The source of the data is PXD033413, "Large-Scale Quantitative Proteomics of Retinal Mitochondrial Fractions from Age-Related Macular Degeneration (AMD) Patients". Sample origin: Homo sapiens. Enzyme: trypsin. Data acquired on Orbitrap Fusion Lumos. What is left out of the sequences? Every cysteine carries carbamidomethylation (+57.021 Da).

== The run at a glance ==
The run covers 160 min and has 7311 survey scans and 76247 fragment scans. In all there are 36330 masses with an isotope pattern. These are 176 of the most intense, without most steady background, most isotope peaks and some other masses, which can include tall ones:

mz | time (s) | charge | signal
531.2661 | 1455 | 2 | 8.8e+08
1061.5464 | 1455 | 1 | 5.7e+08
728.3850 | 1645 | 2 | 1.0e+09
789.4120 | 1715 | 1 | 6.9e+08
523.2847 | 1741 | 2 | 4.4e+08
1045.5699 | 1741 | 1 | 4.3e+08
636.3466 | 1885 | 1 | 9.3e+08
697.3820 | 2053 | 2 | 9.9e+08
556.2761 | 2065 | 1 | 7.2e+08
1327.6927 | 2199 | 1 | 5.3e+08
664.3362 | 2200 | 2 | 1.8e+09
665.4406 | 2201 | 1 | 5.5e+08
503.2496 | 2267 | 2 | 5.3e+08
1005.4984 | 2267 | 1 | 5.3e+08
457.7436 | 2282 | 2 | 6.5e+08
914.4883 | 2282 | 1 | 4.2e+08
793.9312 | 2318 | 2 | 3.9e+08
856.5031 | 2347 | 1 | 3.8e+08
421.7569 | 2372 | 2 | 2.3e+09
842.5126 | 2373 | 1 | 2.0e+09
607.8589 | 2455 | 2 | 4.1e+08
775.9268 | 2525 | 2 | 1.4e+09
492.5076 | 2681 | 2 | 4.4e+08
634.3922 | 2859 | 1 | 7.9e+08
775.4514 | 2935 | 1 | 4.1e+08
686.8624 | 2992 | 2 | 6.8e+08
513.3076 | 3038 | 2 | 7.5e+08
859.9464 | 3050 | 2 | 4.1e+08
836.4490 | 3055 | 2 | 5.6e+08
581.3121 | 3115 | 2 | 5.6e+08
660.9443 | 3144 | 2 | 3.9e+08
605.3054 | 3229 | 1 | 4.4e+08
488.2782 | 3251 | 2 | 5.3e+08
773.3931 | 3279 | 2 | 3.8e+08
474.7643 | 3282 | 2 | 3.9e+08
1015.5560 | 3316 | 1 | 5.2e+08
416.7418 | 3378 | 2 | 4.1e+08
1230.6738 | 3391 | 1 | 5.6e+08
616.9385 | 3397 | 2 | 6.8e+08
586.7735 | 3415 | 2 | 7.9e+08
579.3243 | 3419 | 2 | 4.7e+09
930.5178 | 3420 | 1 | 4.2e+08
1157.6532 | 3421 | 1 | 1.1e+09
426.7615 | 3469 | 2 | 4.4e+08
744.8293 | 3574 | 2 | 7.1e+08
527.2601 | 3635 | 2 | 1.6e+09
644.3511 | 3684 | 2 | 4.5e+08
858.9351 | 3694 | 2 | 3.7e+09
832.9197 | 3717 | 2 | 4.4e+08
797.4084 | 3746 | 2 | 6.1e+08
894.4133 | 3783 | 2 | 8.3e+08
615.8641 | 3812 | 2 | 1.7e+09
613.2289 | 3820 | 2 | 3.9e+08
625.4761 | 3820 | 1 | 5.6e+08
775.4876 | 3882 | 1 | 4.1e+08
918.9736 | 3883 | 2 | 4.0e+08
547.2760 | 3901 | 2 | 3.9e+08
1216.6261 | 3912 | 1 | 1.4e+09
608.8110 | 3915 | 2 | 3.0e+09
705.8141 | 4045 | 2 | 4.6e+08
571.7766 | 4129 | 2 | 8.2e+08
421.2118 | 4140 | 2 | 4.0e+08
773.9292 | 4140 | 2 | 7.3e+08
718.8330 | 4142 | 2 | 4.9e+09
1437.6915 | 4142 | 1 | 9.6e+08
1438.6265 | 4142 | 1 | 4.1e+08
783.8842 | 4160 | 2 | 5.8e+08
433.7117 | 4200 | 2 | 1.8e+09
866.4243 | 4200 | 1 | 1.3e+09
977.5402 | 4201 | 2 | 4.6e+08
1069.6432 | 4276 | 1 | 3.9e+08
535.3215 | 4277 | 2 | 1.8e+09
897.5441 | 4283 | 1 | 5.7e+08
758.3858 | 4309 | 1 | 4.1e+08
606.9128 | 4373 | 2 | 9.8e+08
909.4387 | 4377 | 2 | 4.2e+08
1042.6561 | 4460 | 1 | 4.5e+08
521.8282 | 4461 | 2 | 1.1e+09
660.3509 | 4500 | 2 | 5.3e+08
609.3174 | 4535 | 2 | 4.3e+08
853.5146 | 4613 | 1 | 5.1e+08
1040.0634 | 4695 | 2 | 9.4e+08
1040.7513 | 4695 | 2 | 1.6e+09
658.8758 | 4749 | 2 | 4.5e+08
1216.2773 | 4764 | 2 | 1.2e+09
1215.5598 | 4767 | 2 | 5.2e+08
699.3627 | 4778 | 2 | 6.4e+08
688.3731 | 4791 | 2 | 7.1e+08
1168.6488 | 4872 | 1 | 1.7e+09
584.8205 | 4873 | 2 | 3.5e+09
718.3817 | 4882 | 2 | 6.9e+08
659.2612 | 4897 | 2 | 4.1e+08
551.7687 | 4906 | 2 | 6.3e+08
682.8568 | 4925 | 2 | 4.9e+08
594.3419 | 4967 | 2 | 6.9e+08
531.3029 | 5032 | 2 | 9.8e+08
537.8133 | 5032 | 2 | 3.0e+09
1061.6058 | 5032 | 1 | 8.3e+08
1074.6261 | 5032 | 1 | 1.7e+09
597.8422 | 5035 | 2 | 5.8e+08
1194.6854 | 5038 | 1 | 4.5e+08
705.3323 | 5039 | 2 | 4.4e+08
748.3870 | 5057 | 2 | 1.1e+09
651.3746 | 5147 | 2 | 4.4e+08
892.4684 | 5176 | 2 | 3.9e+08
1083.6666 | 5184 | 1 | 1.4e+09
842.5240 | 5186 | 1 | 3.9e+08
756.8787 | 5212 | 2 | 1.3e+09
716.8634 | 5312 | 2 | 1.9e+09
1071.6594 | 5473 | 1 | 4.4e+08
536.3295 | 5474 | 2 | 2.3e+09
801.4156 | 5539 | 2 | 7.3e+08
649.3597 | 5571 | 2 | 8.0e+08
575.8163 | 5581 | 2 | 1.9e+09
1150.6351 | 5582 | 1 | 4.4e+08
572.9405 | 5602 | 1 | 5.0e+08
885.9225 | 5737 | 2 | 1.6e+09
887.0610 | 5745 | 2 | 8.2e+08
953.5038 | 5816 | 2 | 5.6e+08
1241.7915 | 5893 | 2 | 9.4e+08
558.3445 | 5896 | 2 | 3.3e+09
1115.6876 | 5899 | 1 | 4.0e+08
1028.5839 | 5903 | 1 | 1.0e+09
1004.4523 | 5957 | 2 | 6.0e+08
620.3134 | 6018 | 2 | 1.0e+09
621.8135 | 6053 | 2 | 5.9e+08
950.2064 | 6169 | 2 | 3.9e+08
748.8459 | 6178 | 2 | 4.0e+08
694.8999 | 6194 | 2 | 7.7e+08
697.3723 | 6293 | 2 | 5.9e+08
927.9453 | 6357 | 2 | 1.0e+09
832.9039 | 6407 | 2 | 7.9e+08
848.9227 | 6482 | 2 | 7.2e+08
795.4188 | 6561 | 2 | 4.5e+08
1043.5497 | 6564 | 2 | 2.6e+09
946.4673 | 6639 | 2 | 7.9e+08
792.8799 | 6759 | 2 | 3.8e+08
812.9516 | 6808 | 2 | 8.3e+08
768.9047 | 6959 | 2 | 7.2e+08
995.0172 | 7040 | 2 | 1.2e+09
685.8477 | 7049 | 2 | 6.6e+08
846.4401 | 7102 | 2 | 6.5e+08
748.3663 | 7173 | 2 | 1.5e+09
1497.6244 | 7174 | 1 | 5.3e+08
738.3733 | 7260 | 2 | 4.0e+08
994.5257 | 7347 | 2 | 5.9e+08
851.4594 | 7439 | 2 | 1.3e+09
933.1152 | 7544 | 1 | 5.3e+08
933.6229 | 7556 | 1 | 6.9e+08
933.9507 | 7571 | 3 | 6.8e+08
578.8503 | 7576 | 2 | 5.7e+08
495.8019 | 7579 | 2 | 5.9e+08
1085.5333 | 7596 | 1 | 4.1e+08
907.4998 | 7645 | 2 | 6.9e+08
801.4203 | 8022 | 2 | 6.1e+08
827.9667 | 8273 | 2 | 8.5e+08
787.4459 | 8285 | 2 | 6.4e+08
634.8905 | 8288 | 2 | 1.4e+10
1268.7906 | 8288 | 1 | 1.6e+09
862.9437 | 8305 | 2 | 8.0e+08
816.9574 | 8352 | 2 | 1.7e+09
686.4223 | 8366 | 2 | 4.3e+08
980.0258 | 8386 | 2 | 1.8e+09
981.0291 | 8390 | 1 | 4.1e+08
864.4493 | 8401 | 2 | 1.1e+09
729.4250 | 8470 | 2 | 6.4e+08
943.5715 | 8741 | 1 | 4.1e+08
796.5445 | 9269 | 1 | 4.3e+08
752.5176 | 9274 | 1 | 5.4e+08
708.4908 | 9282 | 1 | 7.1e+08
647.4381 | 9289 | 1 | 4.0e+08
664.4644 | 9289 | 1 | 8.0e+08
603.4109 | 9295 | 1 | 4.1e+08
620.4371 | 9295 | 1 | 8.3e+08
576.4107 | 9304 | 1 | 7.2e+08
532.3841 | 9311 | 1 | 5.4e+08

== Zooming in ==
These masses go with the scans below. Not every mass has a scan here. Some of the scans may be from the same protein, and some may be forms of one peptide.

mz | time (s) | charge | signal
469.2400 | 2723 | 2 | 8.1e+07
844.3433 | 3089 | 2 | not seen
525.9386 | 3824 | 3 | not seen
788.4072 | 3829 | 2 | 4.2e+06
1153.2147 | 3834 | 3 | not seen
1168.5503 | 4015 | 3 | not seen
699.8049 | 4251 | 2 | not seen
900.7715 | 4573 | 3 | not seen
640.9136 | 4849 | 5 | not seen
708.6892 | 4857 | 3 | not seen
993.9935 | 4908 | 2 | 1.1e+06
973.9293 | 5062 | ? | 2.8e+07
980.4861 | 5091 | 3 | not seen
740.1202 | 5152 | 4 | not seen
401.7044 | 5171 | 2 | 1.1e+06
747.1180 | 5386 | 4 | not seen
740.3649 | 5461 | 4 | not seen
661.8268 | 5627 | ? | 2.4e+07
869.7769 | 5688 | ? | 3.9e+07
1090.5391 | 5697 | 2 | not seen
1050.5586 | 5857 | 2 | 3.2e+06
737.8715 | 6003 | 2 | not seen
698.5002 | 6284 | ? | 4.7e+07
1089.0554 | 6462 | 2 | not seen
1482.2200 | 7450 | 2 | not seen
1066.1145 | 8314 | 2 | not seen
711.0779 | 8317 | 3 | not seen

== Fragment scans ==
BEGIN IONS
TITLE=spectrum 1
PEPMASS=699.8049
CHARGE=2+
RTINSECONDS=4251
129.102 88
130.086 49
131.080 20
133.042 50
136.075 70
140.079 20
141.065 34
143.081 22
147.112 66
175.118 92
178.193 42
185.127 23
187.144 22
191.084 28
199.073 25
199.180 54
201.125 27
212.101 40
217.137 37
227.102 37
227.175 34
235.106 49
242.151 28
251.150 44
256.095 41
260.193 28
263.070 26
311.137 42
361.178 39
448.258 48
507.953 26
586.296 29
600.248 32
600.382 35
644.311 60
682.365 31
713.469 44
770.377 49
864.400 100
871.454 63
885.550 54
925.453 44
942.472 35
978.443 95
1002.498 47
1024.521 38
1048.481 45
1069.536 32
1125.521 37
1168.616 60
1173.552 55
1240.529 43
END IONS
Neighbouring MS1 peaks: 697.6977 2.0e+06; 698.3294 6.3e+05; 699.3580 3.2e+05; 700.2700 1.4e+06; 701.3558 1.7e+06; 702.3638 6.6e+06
Explained peaks: y1 (175.118), y3 (361.178), y5 (644.311), y7 (864.400), y8 (978.443), y9 (1125.521), y10 (1240.529), b2-H2O (141.065), b3-H2O (256.095), a2 (131.080), imm. Y (136.075)
Putative peptide: GTDFNYGPWADR [99%]

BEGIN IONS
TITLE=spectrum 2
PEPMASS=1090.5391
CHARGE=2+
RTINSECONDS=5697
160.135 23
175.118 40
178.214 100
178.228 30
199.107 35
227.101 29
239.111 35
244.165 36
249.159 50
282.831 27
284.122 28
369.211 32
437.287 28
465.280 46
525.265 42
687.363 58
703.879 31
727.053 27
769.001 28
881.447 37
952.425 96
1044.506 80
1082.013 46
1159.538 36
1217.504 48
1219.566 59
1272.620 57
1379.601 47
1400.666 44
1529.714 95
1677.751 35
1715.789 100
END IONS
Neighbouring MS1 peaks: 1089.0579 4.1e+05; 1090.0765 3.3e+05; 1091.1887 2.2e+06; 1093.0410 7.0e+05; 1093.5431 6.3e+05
Explained peaks: y1 (175.118), y8 (881.447), y9 (1044.506), y10 (1159.538), y11 (1272.620), y12 (1400.666), y13 (1529.714), y14 (1715.789), b4 (465.280), a4 (437.287), p-NH3++ (1082.013)
Putative peptide: LLTHWEQLDYGVQFTSSR [90%]

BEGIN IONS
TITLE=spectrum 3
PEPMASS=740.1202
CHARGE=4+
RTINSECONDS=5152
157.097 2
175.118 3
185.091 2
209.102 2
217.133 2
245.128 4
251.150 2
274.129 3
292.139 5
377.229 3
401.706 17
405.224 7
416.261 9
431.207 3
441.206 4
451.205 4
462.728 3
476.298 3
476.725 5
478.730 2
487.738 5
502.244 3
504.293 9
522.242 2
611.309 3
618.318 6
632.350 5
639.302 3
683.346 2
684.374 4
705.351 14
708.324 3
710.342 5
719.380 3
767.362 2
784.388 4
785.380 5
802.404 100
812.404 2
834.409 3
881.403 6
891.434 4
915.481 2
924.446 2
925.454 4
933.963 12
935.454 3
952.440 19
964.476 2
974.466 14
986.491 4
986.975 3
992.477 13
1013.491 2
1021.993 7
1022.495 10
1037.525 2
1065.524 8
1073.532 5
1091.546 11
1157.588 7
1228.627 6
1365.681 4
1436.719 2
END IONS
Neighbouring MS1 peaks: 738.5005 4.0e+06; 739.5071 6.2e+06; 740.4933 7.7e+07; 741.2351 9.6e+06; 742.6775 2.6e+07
Explained peaks: y1 (175.118), y3 (416.261), y5 (618.318), y6 (705.351), y7 (802.404), y7++ (401.706), y8 (915.481), y11 (1157.588), y12 (1228.627), y13 (1365.681), y13++ (683.346), y14 (1436.719), y17++ (933.963), b3 (292.139), b4 (405.224), b5 (504.293), b6 (632.350), b7 (719.380), b8 (834.409), b9 (891.434), b10 (992.477), b11 (1091.546), b20++ (1021.993), y7-H2O (784.388), y7-NH3 (785.380), y17-NH3++ (925.454), b3-H2O (274.129), b10-H2O (974.466), b10-H2O++ (487.738), b11-H2O (1073.532), a4 (377.229), a5 (476.298), a10 (964.476), p+++ (986.491), internal PS-CO (157.097), internal PS (185.091), internal AH (209.102), internal PF-CO (217.133), internal PF (245.128), internal HL (251.150), internal PFW (431.207), internal PFWA (502.244), internal PFWAH (639.302), internal PFWAHA (710.342), b20++ isotope (1022.495)
Putative peptide: GPHLVQSDGTVPFWAHAGNAIPSSDQIR [99%]

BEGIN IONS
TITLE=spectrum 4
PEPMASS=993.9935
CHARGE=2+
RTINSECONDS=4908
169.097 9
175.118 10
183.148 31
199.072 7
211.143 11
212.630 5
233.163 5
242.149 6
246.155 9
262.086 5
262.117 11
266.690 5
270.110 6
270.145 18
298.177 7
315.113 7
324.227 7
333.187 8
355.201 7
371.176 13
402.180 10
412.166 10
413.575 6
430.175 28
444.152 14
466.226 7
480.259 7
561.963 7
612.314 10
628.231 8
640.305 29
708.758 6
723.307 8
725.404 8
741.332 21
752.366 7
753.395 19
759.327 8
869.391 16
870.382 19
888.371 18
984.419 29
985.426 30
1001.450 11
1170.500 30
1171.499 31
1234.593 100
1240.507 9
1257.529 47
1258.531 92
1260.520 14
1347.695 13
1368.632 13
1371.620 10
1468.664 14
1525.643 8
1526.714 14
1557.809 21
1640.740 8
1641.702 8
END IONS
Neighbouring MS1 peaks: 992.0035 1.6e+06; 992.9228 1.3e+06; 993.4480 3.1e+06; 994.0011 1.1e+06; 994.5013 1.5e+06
Explained peaks: y11 (1234.593), y12 (1347.695), y14 (1557.809), b2 (169.097), b3 (270.145), b4 (430.175), b6 (640.305), b7 (753.395), b15 (1640.740), b4-H2O (412.166), a3 (242.149), a4 (402.180), a6 (612.314), internal PGC (315.113), internal PII (324.227), internal CPI (371.176), internal PGCE (444.152)
Putative peptide: PATCPIIPGCETTIEISK [90%]

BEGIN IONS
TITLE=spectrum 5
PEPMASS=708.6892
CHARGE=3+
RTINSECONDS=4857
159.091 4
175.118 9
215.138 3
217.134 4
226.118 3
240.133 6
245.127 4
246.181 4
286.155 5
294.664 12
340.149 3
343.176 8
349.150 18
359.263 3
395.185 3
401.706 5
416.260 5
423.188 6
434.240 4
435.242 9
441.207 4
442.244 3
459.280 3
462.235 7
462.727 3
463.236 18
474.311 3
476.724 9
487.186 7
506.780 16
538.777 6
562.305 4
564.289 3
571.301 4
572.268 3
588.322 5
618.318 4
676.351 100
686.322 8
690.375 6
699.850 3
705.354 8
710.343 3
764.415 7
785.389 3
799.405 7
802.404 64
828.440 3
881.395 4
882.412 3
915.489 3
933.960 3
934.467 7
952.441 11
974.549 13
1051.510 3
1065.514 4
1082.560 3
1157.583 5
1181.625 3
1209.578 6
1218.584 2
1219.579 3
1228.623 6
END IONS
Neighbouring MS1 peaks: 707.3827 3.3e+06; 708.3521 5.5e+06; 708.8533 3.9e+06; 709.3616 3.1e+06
Compared with scan 3, this peptide measures about 833.41 Da lighter. The peaks in common include that scan's y5, y6, y7, y7++, y8, y11, y12 and y17++.
Explained peaks: y1 (175.118), y3 (416.260), y5 (618.318), y6 (705.354), y7 (802.404), y7++ (401.706), y8 (915.489), y11 (1157.583), y12 (1228.623), y17++ (933.960), b12 (1209.578), y10-H2O (1082.560), y14-NH3++ (710.343), b3-H2O (240.133), imm. W (159.091), y17++ isotope (934.467)
Putative peptide: GTVPFWAHAGNAIPSSDQIR [90%]

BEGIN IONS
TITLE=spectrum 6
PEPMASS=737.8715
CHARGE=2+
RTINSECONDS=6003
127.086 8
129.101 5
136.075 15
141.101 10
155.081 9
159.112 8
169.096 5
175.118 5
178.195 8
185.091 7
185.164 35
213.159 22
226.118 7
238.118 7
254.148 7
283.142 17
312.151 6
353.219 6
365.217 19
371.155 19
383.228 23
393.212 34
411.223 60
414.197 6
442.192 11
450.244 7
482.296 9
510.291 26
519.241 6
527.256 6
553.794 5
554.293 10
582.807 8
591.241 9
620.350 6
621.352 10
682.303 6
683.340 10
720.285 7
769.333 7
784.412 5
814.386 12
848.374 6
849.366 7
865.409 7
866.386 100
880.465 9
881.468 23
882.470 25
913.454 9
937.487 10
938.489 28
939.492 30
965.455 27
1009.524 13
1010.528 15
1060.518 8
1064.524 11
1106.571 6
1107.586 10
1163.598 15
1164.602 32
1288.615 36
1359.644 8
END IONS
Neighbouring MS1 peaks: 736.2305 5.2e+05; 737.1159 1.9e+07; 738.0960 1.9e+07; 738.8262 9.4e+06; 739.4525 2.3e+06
Explained peaks: y4 (519.241), y5 (682.303), y6 (769.333), y7 (866.386), y8 (965.455), y9 (1064.524), y10 (1163.598), b3 (312.151), b4 (411.223), b5 (510.291), y1-H2O (129.101), y7-H2O (848.374), y7-NH3 (849.366), b4-H2O (393.212), b9-H2O (938.489), a4 (383.228), a5 (482.296), internal PS (185.091), internal PSYNE (591.241), internal PSYNEE (720.285), imm. Y (136.075), b9-H2O isotope (939.492)
Putative peptide: [Gln->pyro-Glu]-QLSVVVPSYNEEK [99%]
Likely co-fragmented peptide: FYGPAGPYGIFAGR, 2+, precursor 736.87. Ions: y1 (175.118), y4 (450.244), y6 (620.350), y8 (880.465), y9 (937.487)

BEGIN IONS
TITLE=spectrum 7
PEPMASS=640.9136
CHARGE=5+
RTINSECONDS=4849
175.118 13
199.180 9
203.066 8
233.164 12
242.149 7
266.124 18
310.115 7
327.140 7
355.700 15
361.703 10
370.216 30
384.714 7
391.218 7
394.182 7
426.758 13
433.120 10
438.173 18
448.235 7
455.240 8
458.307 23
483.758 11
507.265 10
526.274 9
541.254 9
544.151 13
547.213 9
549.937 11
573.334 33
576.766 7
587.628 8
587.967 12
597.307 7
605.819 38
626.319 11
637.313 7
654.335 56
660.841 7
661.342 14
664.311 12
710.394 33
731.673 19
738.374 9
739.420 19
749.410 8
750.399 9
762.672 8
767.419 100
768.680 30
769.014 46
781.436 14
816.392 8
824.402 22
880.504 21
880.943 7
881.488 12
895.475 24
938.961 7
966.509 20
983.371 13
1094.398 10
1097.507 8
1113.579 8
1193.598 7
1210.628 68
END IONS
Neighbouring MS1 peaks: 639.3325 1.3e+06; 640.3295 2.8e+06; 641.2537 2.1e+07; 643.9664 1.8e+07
Explained peaks: y1 (175.118), y4 (458.307), y5 (573.334), y6 (710.394), y6++ (355.700), y7 (781.436), y7++ (391.218), y8 (895.475), y8++ (448.235), y9 (966.509), y9++ (483.758), y10 (1113.579), y13++ (738.374), y15++ (824.402), y15+++ (549.937), y16++ (880.943), y16+++ (587.628), y20+++ (731.673), b4 (455.240), b5 (526.274), b6 (654.335), b7 (767.419), b8 (880.504), b11 (1210.628), b11++ (605.819), b18+++ (664.311), y12-H2O++ (660.841), y12-NH3++ (661.342), b7-H2O (749.410), b7-NH3 (750.399), b11-NH3 (1193.598), b11-NH3++ (597.307), a2 (233.164), a7 (739.420), p-H2O^5 (637.313), internal SD (203.066), internal QL (242.149), internal HQ (266.124), internal GDH (310.115), internal GHAQ (394.182), internal SDDD (433.120), internal GDHQ (438.173), y16+++ isotope (587.967)
Putative peptide: LFGHAQLIQSDDDIGDHQPFANAHDVLAR [99%]

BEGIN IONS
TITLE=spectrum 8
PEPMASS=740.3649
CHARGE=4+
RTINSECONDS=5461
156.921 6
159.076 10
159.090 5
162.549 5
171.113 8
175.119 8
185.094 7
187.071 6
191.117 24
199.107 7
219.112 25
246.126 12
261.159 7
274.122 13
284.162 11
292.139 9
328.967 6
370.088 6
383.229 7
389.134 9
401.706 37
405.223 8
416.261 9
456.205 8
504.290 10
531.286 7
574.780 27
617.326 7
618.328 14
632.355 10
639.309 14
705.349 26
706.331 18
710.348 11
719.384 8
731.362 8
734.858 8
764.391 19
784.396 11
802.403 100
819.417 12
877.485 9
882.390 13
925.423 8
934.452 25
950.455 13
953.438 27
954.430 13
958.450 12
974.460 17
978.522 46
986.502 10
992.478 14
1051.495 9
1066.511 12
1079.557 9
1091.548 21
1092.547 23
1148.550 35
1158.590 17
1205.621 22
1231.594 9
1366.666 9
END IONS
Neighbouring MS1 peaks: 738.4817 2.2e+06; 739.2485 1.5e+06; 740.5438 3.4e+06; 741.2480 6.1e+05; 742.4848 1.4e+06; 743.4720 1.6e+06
Relative to scan 3, the neutral mass is about 0.98 Da heavier. Shared peaks include that scan's b10, b11, y1, y3, y5, y6, y7 and y7++. Moved by the same mass, divided by the ion's charge: scan 3's y11 to 1158.590, y13 to 1366.666, y17++ to 934.452.
Explained peaks: y1 (175.119), y3 (416.261), y4 (531.286), y5 (618.328), y6 (705.349), y7 (802.403), y7++ (401.706), y11 (1158.590), y13 (1366.666), y17++ (934.452), b3 (292.139), b4 (405.223), b5 (504.290), b6 (632.355), b7 (719.384), b10 (992.478), b11 (1091.548), y7-H2O (784.396), y14-H2O++ (710.348), b10-H2O (974.460), internal GT (159.076), internal PS (185.094), internal N[Deamidated]A (187.071), imm. W (159.090), b11 isotope (1092.547)
Putative peptide: GPHLVQSDGTVPFWAHAGN[Deamidated]AIPSSDQIR [95%]

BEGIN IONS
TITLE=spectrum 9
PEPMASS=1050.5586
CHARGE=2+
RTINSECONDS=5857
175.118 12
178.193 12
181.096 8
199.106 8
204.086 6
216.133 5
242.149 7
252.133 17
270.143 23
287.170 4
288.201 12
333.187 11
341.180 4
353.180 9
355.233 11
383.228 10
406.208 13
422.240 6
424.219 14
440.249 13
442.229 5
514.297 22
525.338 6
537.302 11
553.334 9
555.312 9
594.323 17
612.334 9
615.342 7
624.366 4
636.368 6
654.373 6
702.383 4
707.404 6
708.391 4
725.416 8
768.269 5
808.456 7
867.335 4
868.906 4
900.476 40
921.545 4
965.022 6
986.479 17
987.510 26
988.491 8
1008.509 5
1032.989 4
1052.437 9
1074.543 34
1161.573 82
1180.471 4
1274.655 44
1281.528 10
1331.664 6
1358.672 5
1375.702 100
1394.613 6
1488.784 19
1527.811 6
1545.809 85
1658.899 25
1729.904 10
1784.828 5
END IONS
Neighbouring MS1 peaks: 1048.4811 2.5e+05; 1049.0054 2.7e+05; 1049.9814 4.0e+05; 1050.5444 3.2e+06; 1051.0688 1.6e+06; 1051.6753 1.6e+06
Explained peaks: y1 (175.118), y2 (288.201), y4 (514.297), y5 (615.342), y6 (702.383), y8 (900.476), y9 (987.510), y10 (1074.543), y11 (1161.573), y12 (1274.655), y13 (1375.702), y14 (1488.784), y15 (1545.809), y16 (1658.899), b3 (270.143), b5 (442.229), b6 (555.312), b7 (612.334), b8 (725.416), y13-NH3 (1358.672), y15-H2O (1527.811), b3-H2O (252.133), b4-H2O (353.180), b5-H2O (424.219), b6-H2O (537.302), b7-H2O (594.323), b8-H2O (707.404), b9-H2O (808.456), b10-H2O (921.545), a3 (242.149), internal PT-H2O (181.096), internal PT (199.106), internal APTA (341.180), internal ALGI (355.233), internal PTAL (383.228), internal PTALG (440.249), internal PTALGI (553.334)
Putative peptide: TAPTALGITLSSSPTSTPELR [95%]

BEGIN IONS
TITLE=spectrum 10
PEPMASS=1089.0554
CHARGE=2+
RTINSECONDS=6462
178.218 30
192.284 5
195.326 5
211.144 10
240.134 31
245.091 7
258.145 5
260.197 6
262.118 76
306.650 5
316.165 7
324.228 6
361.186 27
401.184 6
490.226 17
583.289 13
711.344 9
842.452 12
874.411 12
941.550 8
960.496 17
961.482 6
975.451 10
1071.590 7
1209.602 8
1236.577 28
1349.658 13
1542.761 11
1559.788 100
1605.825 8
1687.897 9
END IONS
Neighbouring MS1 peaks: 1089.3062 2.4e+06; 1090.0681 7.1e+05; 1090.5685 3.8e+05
Explained peaks: y2 (260.197), y4 (583.289), y5 (711.344), y6 (874.411), y7 (975.451), y9 (1236.577), y10 (1349.658), y12 (1559.788), y13 (1687.897), b2 (262.118), b3 (361.186), b4 (490.226), b8 (941.550), y12-NH3 (1542.761), b2-NH3 (245.091), b9-NH3 (1071.590), internal PL (211.144), internal EK-H2O (240.134), internal EK (258.145), internal PLI (324.228)
Putative peptide: FNVEKPLIFNTYQCYLK [99%]

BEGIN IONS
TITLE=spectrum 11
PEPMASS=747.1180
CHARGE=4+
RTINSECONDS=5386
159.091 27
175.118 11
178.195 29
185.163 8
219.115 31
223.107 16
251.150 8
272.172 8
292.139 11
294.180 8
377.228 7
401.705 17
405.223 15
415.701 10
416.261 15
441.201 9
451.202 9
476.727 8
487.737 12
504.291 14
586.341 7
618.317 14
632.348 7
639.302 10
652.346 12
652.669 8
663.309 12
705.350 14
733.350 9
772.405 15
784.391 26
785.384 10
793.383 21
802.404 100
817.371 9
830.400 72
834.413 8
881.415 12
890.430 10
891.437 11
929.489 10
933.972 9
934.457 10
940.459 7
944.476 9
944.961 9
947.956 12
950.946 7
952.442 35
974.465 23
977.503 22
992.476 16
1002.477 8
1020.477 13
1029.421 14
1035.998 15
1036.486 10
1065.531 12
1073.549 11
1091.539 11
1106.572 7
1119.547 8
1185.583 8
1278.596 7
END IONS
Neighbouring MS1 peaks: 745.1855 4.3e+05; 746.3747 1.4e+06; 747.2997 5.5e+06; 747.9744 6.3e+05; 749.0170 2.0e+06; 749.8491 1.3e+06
Explained peaks: no ion series assigned
Putative peptide: unknown

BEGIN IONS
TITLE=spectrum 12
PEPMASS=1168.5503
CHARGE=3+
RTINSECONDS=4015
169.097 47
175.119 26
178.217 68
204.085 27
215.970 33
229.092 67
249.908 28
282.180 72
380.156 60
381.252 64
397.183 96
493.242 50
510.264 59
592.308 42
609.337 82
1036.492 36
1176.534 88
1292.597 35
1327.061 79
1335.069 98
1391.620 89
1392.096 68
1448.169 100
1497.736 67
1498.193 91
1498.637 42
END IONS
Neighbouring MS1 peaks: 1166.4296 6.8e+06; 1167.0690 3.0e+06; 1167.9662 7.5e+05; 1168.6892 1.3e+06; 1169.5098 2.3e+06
Explained peaks: y1 (175.119), y11 (1176.534), y24++ (1335.069), y25++ (1391.620), y26++ (1448.169), b2 (229.092), b4 (397.183), b5 (510.264), b6 (609.337), b4-NH3 (380.156), b5-NH3 (493.242), b6-NH3 (592.308), internal PA (169.097), internal PAI (282.180), internal PAIV (381.252)
Putative peptide: NNPAIVIIGNNGQIHYDHQNDGAS[Formyl]QALASCQR [20%]; alternatively NNPAIVIIGNNGQIHYDHQNDGASQALAS[Formyl]CQR [20%]

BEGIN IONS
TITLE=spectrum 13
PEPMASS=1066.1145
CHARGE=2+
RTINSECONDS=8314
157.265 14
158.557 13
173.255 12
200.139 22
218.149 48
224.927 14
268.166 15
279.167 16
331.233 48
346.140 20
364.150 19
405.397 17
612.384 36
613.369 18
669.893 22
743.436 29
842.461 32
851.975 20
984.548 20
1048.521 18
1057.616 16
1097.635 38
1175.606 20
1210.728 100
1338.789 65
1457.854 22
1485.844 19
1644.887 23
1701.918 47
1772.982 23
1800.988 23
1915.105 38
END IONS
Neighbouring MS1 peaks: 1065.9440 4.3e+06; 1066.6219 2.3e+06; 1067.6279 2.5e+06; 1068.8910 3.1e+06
Explained peaks: y2 (218.149), y3 (331.233), b6 (612.384), b9 (984.548), b10 (1097.635), b11 (1210.728), b12 (1338.789), b12++ (669.893), b13 (1485.844), b13++ (743.436), b15 (1701.918), b16 (1800.988), y2-H2O (200.139), b3-H2O (268.166), b15-H2O++ (842.461), a13 (1457.854), p-NH3++ (1057.616), internal FSE-H2O (346.140), internal FSE (364.150)
Putative peptide: LTALGRPQFLLQFSEVLAK [99%]

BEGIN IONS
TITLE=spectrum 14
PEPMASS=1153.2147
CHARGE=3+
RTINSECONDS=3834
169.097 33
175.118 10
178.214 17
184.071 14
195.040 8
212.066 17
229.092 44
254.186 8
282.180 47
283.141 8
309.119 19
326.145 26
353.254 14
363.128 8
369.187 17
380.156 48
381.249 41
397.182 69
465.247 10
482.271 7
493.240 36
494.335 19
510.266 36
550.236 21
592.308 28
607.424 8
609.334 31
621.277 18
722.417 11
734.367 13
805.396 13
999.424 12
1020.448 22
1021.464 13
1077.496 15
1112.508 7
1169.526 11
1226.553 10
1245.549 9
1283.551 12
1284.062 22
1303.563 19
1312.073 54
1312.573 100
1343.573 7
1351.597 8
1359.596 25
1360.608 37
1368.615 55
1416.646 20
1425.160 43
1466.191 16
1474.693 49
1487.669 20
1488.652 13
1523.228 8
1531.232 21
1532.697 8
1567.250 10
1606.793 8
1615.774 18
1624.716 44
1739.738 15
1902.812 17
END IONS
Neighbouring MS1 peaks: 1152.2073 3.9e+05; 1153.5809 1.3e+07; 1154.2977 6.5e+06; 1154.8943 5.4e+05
Explained peaks: y1 (175.118), y4 (550.236), y5 (621.277), y6 (734.367), y7 (805.396), y12 (1245.549), y13 (1359.596), y14 (1487.669), y15 (1624.716), y16 (1739.738), y17 (1902.812), y18++ (1020.448), y21++ (1169.526), y22++ (1226.553), y23++ (1283.551), y24++ (1312.073), y25++ (1368.615), y26++ (1425.160), y27++ (1474.693), y28++ (1531.232), b2 (229.092), b3 (326.145), b4 (397.182), b5 (510.266), b6 (609.334), b7 (722.417), y24-NH3++ (1303.563), y26-NH3++ (1416.646), y27-NH3++ (1466.191), b2-NH3 (212.066), b3-NH3 (309.119), b4-NH3 (380.156), b5-NH3 (493.240), b6-NH3 (592.308), a4 (369.187), a5 (482.271), internal PA (169.097), internal PAI (282.180), internal NPA (283.141), internal PAIV (381.249), internal PAIVI (494.335), y23++ isotope (1284.062), y24++ isotope (1312.573), y13 isotope (1360.608)
Putative peptide: NNPAIVIIGNNGQIHYDHQND[Dehydrated]GASQALASCQR [65%]; alternatively NNPAIVIIGNNGQIHYDHQNDGAS[Dehydrated]QALASCQR [20%]

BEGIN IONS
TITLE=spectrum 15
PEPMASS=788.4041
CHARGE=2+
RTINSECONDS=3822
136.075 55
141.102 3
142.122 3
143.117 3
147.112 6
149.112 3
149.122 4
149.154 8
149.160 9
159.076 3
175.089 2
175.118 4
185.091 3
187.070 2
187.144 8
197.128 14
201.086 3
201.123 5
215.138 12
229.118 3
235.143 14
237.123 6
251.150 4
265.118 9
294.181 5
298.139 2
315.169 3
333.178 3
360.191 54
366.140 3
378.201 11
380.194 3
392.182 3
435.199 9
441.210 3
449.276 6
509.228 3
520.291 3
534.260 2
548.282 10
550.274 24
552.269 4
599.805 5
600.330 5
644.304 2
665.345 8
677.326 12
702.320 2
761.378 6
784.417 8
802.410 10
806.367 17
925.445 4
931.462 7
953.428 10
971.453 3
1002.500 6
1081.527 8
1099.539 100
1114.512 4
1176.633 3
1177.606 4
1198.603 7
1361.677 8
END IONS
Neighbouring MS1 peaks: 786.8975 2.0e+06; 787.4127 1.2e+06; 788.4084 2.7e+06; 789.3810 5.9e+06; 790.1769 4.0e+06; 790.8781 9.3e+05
Explained peaks: y1 (147.112), y2 (294.181), y4 (552.269), y5 (665.345), y6 (802.410), y7 (931.462), y8 (1002.500), y9 (1099.539), y9++ (550.274), y10 (1198.603), y10++ (599.805), y11 (1361.677), b2 (215.138), b3 (378.201), y4-H2O (534.260), y9-H2O (1081.527), b2-H2O (197.128), b3-H2O (360.191), a2 (187.144), internal AE (201.086), internal TY-CO (237.123), internal HL (251.150), internal TY (265.118), internal PAE (298.139), internal EHL (380.194), internal PAEH (435.199), internal PAEHL (548.282), internal PAEHLE (677.326), imm. Y (136.075)
Putative peptide: ITYVPAEHLEEFK [99%]

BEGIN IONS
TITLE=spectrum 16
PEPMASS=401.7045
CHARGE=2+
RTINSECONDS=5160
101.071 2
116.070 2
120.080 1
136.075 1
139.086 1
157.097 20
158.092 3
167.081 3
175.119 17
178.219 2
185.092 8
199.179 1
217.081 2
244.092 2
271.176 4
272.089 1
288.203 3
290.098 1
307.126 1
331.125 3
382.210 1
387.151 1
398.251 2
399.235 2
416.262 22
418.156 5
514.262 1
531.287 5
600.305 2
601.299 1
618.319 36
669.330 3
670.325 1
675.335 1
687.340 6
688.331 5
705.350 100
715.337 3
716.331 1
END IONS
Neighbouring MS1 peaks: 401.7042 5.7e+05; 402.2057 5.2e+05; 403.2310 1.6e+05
Compared with scan 5, this peptide measures about 1321.65 Da lighter. Shared peaks include that scan's y1, y3, y5 and y6.
Explained peaks: y1 (175.119), y2 (288.203), y3 (416.262), y4 (531.287), y5 (618.319), y6 (705.350), b2 (185.092), b4 (387.151), y1-NH3 (158.092), y2-NH3 (271.176), y3-H2O (398.251), y3-NH3 (399.235), y4-NH3 (514.262), y5-H2O (600.305), y5-NH3 (601.299), y6-H2O (687.340), y6-NH3 (688.331), b2-H2O (167.081), a2 (157.097), internal DQ (244.092), internal SSD-H2O (272.089), internal SSD (290.098), internal SDQ (331.125), internal SSDQ (418.156), imm. Q (101.071)
Putative peptide: PSSDQIR [99%]

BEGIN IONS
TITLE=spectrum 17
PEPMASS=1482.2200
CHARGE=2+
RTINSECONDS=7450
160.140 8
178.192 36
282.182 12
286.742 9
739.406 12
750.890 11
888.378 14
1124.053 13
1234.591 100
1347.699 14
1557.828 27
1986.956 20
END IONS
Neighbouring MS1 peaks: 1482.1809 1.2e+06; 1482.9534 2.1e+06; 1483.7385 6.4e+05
Relative to scan 4, the neutral mass is about 976.45 Da heavier. Shared peaks include that scan's y11, y12 and y14.
Explained peaks: y11 (1234.591), y12 (1347.699), y14 (1557.828), y18 (1986.956), internal PAI (282.182)
Putative peptide: SSTPAIFASDPATCPIIPGCETTIEISK [60%]

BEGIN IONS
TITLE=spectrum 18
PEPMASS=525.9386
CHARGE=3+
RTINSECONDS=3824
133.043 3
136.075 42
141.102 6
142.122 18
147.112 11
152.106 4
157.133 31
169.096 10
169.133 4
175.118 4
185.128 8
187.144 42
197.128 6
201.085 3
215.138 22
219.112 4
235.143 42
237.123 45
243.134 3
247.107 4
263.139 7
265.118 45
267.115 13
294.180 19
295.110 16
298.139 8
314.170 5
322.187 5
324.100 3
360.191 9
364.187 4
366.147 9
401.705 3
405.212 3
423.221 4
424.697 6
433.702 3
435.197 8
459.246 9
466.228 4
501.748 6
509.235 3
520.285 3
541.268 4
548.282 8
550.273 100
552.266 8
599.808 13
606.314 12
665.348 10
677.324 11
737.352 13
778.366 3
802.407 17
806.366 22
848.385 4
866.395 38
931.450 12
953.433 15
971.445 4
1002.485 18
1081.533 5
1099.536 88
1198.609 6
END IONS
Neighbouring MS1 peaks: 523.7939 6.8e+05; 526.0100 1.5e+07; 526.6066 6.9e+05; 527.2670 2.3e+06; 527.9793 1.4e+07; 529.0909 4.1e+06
Same neutral mass as scan 15, in a different charge state and at about the same time. Shared peaks include that scan's y5, y6, y7, y8, y9, y9++, y10 and y10++.
Explained peaks: y1 (147.112), y2 (294.180), y3 (423.221), y4 (552.266), y5 (665.348), y6 (802.407), y6++ (401.705), y7 (931.450), y7++ (466.228), y8 (1002.485), y8++ (501.748), y9 (1099.536), y9++ (550.273), y10 (1198.609), y10++ (599.808), b2 (215.138), y3-H2O (405.212), y9-H2O (1081.533), y9-H2O++ (541.268), b2-H2O (197.128), b3-H2O (360.191), a2 (187.144), internal PA-CO (141.102), internal PA (169.096), internal AE (201.085), internal YV-CO (235.143), internal TY-CO (237.123), internal LE (243.134), internal TY-H2O (247.107), internal YV (263.139), internal TY (265.118), internal PAE (298.139), internal TYV (364.187), internal PAEH (435.197), internal EHLE (509.235), internal PAEHL (548.282), internal PAEHLE (677.324), imm. Y (136.075)
Putative peptide: ITYVPAEHLEEFK [99%]
Likely co-fragmented peptide: AIEMFHFR, 2+, precursor 525.76. Ions: y1 (175.118), b2 (185.128), b3 (314.170), y2 (322.187), y3 (459.246), y4 (606.314), y5 (737.352), y6 (866.395)

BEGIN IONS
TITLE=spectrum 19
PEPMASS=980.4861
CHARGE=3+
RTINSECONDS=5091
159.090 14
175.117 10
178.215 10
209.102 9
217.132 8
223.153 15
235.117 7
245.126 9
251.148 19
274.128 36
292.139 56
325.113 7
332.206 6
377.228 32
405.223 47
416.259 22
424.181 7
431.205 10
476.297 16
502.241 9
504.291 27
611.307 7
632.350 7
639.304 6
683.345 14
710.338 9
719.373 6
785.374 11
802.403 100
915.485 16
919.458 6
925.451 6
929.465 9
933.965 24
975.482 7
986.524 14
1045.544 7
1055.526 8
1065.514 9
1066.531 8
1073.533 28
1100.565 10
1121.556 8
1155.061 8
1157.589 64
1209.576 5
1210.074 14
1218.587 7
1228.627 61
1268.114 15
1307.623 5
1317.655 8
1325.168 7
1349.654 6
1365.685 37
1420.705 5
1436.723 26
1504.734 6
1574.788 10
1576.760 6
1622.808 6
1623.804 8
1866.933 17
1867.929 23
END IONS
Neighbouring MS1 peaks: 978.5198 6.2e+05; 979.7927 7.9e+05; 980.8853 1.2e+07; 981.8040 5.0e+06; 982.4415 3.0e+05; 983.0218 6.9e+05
Compared with scan 3, the neutral mass is about 18.02 Da lighter. Shared peaks include scan 3's y7, y8, y11, y12, y13, y13++, y14 and y17++. Shifted by that mass: scan 3's b11 to 1073.533.
Explained peaks: y1 (175.117), y3 (416.259), y7 (802.403), y8 (915.485), y9 (986.524), y10 (1100.565), y11 (1157.589), y12 (1228.627), y13 (1365.685), y13++ (683.345), y14 (1436.723), y15 (1622.808), y17 (1866.933), y17++ (933.965), y23++ (1218.587), y24++ (1268.114), b3 (292.139), b4 (405.223), b5 (504.291), b6 (632.350), b7 (719.373), b11 (1073.533), b13 (1317.655), b15 (1574.788), y7-NH3 (785.374), y17-NH3++ (925.451), y23-H2O++ (1209.576), y23-NH3++ (1210.074), b3-H2O (274.128), b11-H2O (1055.526), a4 (377.228), a5 (476.297), a11 (1045.544), internal AH (209.102), internal PF-CO (217.132), internal HL-CO (223.153), internal PH (235.117), internal PF (245.126), internal HL (251.148), internal PFW (431.205), internal PFWA (502.241), internal PFWAH (639.304), internal PFWAHA (710.338), imm. W (159.090), y15 isotope (1623.804), y17 isotope (1867.929)
Putative peptide: GPHLVQSD[Dehydrated]GTVPFWAHAGNAIPSSDQIR [60%]; alternatively GPHLVQSDGT[Dehydrated]VPFWAHAGNAIPSSDQIR [25%]; alternatively GPHLVQS[Dehydrated]DGTVPFWAHAGNAIPSSDQIR [5%]

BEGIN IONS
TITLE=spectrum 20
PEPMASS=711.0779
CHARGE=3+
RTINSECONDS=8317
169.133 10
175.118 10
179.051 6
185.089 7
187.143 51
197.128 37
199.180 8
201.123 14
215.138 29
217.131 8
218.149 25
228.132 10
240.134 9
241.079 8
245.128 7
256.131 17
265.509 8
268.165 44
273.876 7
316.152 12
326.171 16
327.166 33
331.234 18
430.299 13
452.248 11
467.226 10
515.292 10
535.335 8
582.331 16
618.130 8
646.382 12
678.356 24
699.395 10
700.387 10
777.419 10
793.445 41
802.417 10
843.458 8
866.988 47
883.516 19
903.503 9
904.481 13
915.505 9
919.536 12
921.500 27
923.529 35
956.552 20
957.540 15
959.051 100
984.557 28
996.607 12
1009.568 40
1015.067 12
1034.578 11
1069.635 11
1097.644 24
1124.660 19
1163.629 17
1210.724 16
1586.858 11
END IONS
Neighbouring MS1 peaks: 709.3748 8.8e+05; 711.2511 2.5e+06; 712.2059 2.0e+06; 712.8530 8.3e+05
The same neutral mass as scan 13, in a different charge state and at about the same time. Recurring here: scan 13's b9, b10, b11, y2 and y3.
Explained peaks: y2 (218.149), y3 (331.234), y4 (430.299), y6 (646.382), y7 (793.445), y8 (921.500), y9 (1034.578), y15++ (866.988), y16++ (923.529), y17++ (959.051), y18++ (1009.568), b2 (215.138), b9 (984.557), b10 (1097.644), b11 (1210.724), b17++ (957.540), y2-NH3 (201.123), y8-NH3 (904.481), y8-H2O++ (452.248), b2-H2O (197.128), b3-H2O (268.165), a2 (187.143)
Putative peptide: LTALGRPQFLLQFSEVLAK [99%]

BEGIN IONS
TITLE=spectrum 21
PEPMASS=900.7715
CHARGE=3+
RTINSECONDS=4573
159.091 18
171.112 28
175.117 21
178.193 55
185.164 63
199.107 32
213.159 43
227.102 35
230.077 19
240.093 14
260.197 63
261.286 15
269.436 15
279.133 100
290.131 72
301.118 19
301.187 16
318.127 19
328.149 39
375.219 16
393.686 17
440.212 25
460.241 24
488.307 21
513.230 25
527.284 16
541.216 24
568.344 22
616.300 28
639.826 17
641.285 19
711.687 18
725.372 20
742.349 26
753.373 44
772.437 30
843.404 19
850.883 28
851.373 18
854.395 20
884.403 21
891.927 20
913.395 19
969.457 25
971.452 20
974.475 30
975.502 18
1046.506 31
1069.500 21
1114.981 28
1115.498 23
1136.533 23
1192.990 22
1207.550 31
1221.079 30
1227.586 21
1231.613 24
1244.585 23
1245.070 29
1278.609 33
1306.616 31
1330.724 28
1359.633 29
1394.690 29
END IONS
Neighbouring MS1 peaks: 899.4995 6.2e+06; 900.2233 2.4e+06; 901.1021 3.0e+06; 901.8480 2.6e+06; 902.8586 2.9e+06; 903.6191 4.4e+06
Explained peaks: y2 (260.197), y3 (375.219), y4 (488.307), y6 (772.437), y10 (1231.613), y11 (1394.690), y18++ (974.475), y23++ (1244.585), b2 (213.159), b6 (616.300), b7 (753.373), b13 (1207.550), b14 (1306.616), b23++ (1221.079), a2 (185.164), a7 (725.372)
Putative peptide: LVSGMQHPGS[Formyl]AGGVYETTQHFIDIK [35%]

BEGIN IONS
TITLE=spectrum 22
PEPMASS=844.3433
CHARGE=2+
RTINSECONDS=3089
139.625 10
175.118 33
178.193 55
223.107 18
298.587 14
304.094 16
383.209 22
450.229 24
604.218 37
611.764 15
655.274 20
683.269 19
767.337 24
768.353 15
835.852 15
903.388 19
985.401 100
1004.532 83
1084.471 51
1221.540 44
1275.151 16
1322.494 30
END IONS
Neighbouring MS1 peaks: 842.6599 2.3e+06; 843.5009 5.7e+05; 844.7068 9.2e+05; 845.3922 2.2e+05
Explained peaks: y1 (175.118), y4 (450.229), y7 (767.337), y9 (985.401), y10 (1084.471), y11 (1221.540), b3 (304.094), b5 (604.218)
Putative peptide: DMGYHVSMMADSTSR [99%]

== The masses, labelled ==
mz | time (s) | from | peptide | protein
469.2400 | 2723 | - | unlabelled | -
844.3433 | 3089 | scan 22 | DMGYHVSMMADSTSR | ATP6V1A
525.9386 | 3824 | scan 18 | ITYVPAEHLEEFK | MPDZ
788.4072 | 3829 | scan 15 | ITYVPAEHLEEFK | MPDZ
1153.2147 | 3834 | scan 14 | NNPAIVIIGNNGQIHYDHQND[Dehydrated]GASQALASCQR (site uncertain) | LMAN1
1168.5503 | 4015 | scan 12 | NNPAIVIIGNNGQIHYDHQNDGAS[Formyl]QALASCQR (only a guess) | LMAN1, if the peptide is right
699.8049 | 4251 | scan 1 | GTDFNYGPWADR | BLTP1
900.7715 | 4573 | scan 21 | LVSGMQHPGS[Formyl]AGGVYETTQHFIDIK (only a guess) | LMAN1, if the peptide is right
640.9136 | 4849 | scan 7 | LFGHAQLIQSDDDIGDHQPFANAHDVLAR | TMEM9B
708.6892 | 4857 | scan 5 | GTVPFWAHAGNAIPSSDQIR | LMAN1
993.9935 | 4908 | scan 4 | PATCPIIPGCETTIEISK | MPDZ
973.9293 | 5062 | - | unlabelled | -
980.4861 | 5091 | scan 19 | GPHLVQSD[Dehydrated]GTVPFWAHAGNAIPSSDQIR (site uncertain) | LMAN1
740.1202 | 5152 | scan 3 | GPHLVQSDGTVPFWAHAGNAIPSSDQIR | LMAN1
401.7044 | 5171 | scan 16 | PSSDQIR | LMAN1
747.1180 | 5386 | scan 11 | unlabelled | -
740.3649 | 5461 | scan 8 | GPHLVQSDGTVPFWAHAGN[Deamidated]AIPSSDQIR | LMAN1
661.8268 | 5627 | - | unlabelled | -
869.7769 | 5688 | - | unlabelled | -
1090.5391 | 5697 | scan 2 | LLTHWEQLDYGVQFTSSR | ORMDL1
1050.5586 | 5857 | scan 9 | TAPTALGITLSSSPTSTPELR | MPDZ
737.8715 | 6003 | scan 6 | [Gln->pyro-Glu]-QLSVVVPSYNEEK | ALG5
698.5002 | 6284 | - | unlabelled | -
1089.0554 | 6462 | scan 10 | FNVEKPLIFNTYQCYLK | PRODH
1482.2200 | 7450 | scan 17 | SSTPAIFASDPATCPIIPGCETTIEISK (uncertain) | MPDZ, if the peptide is right
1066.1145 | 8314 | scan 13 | LTALGRPQFLLQFSEVLAK | PRODH
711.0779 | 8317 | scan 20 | LTALGRPQFLLQFSEVLAK | PRODH

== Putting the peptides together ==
- Scans 3, 5, 8, 14, 16 and 19: 4 peptides of Protein ERGIC-53 (LMAN1, P49257). These scans cover residues 54-81 and 161-192 of its 510 residues. Scans 12 and 21 may belong here too.
- Scans 4, 9, 15 and 18: 3 peptides of Multiple PDZ domain protein (MPDZ, O75970). These scans cover residues 342-362, 1086-1098 and 1617-1634 of its 2070 residues. Scan 17 may belong here too.
- Scans 10, 13 and 20: 2 peptides of Proline dehydrogenase 1, mitochondrial (PRODH, O43272). These scans cover residues 235-253 and 401-417 of its 600 residues.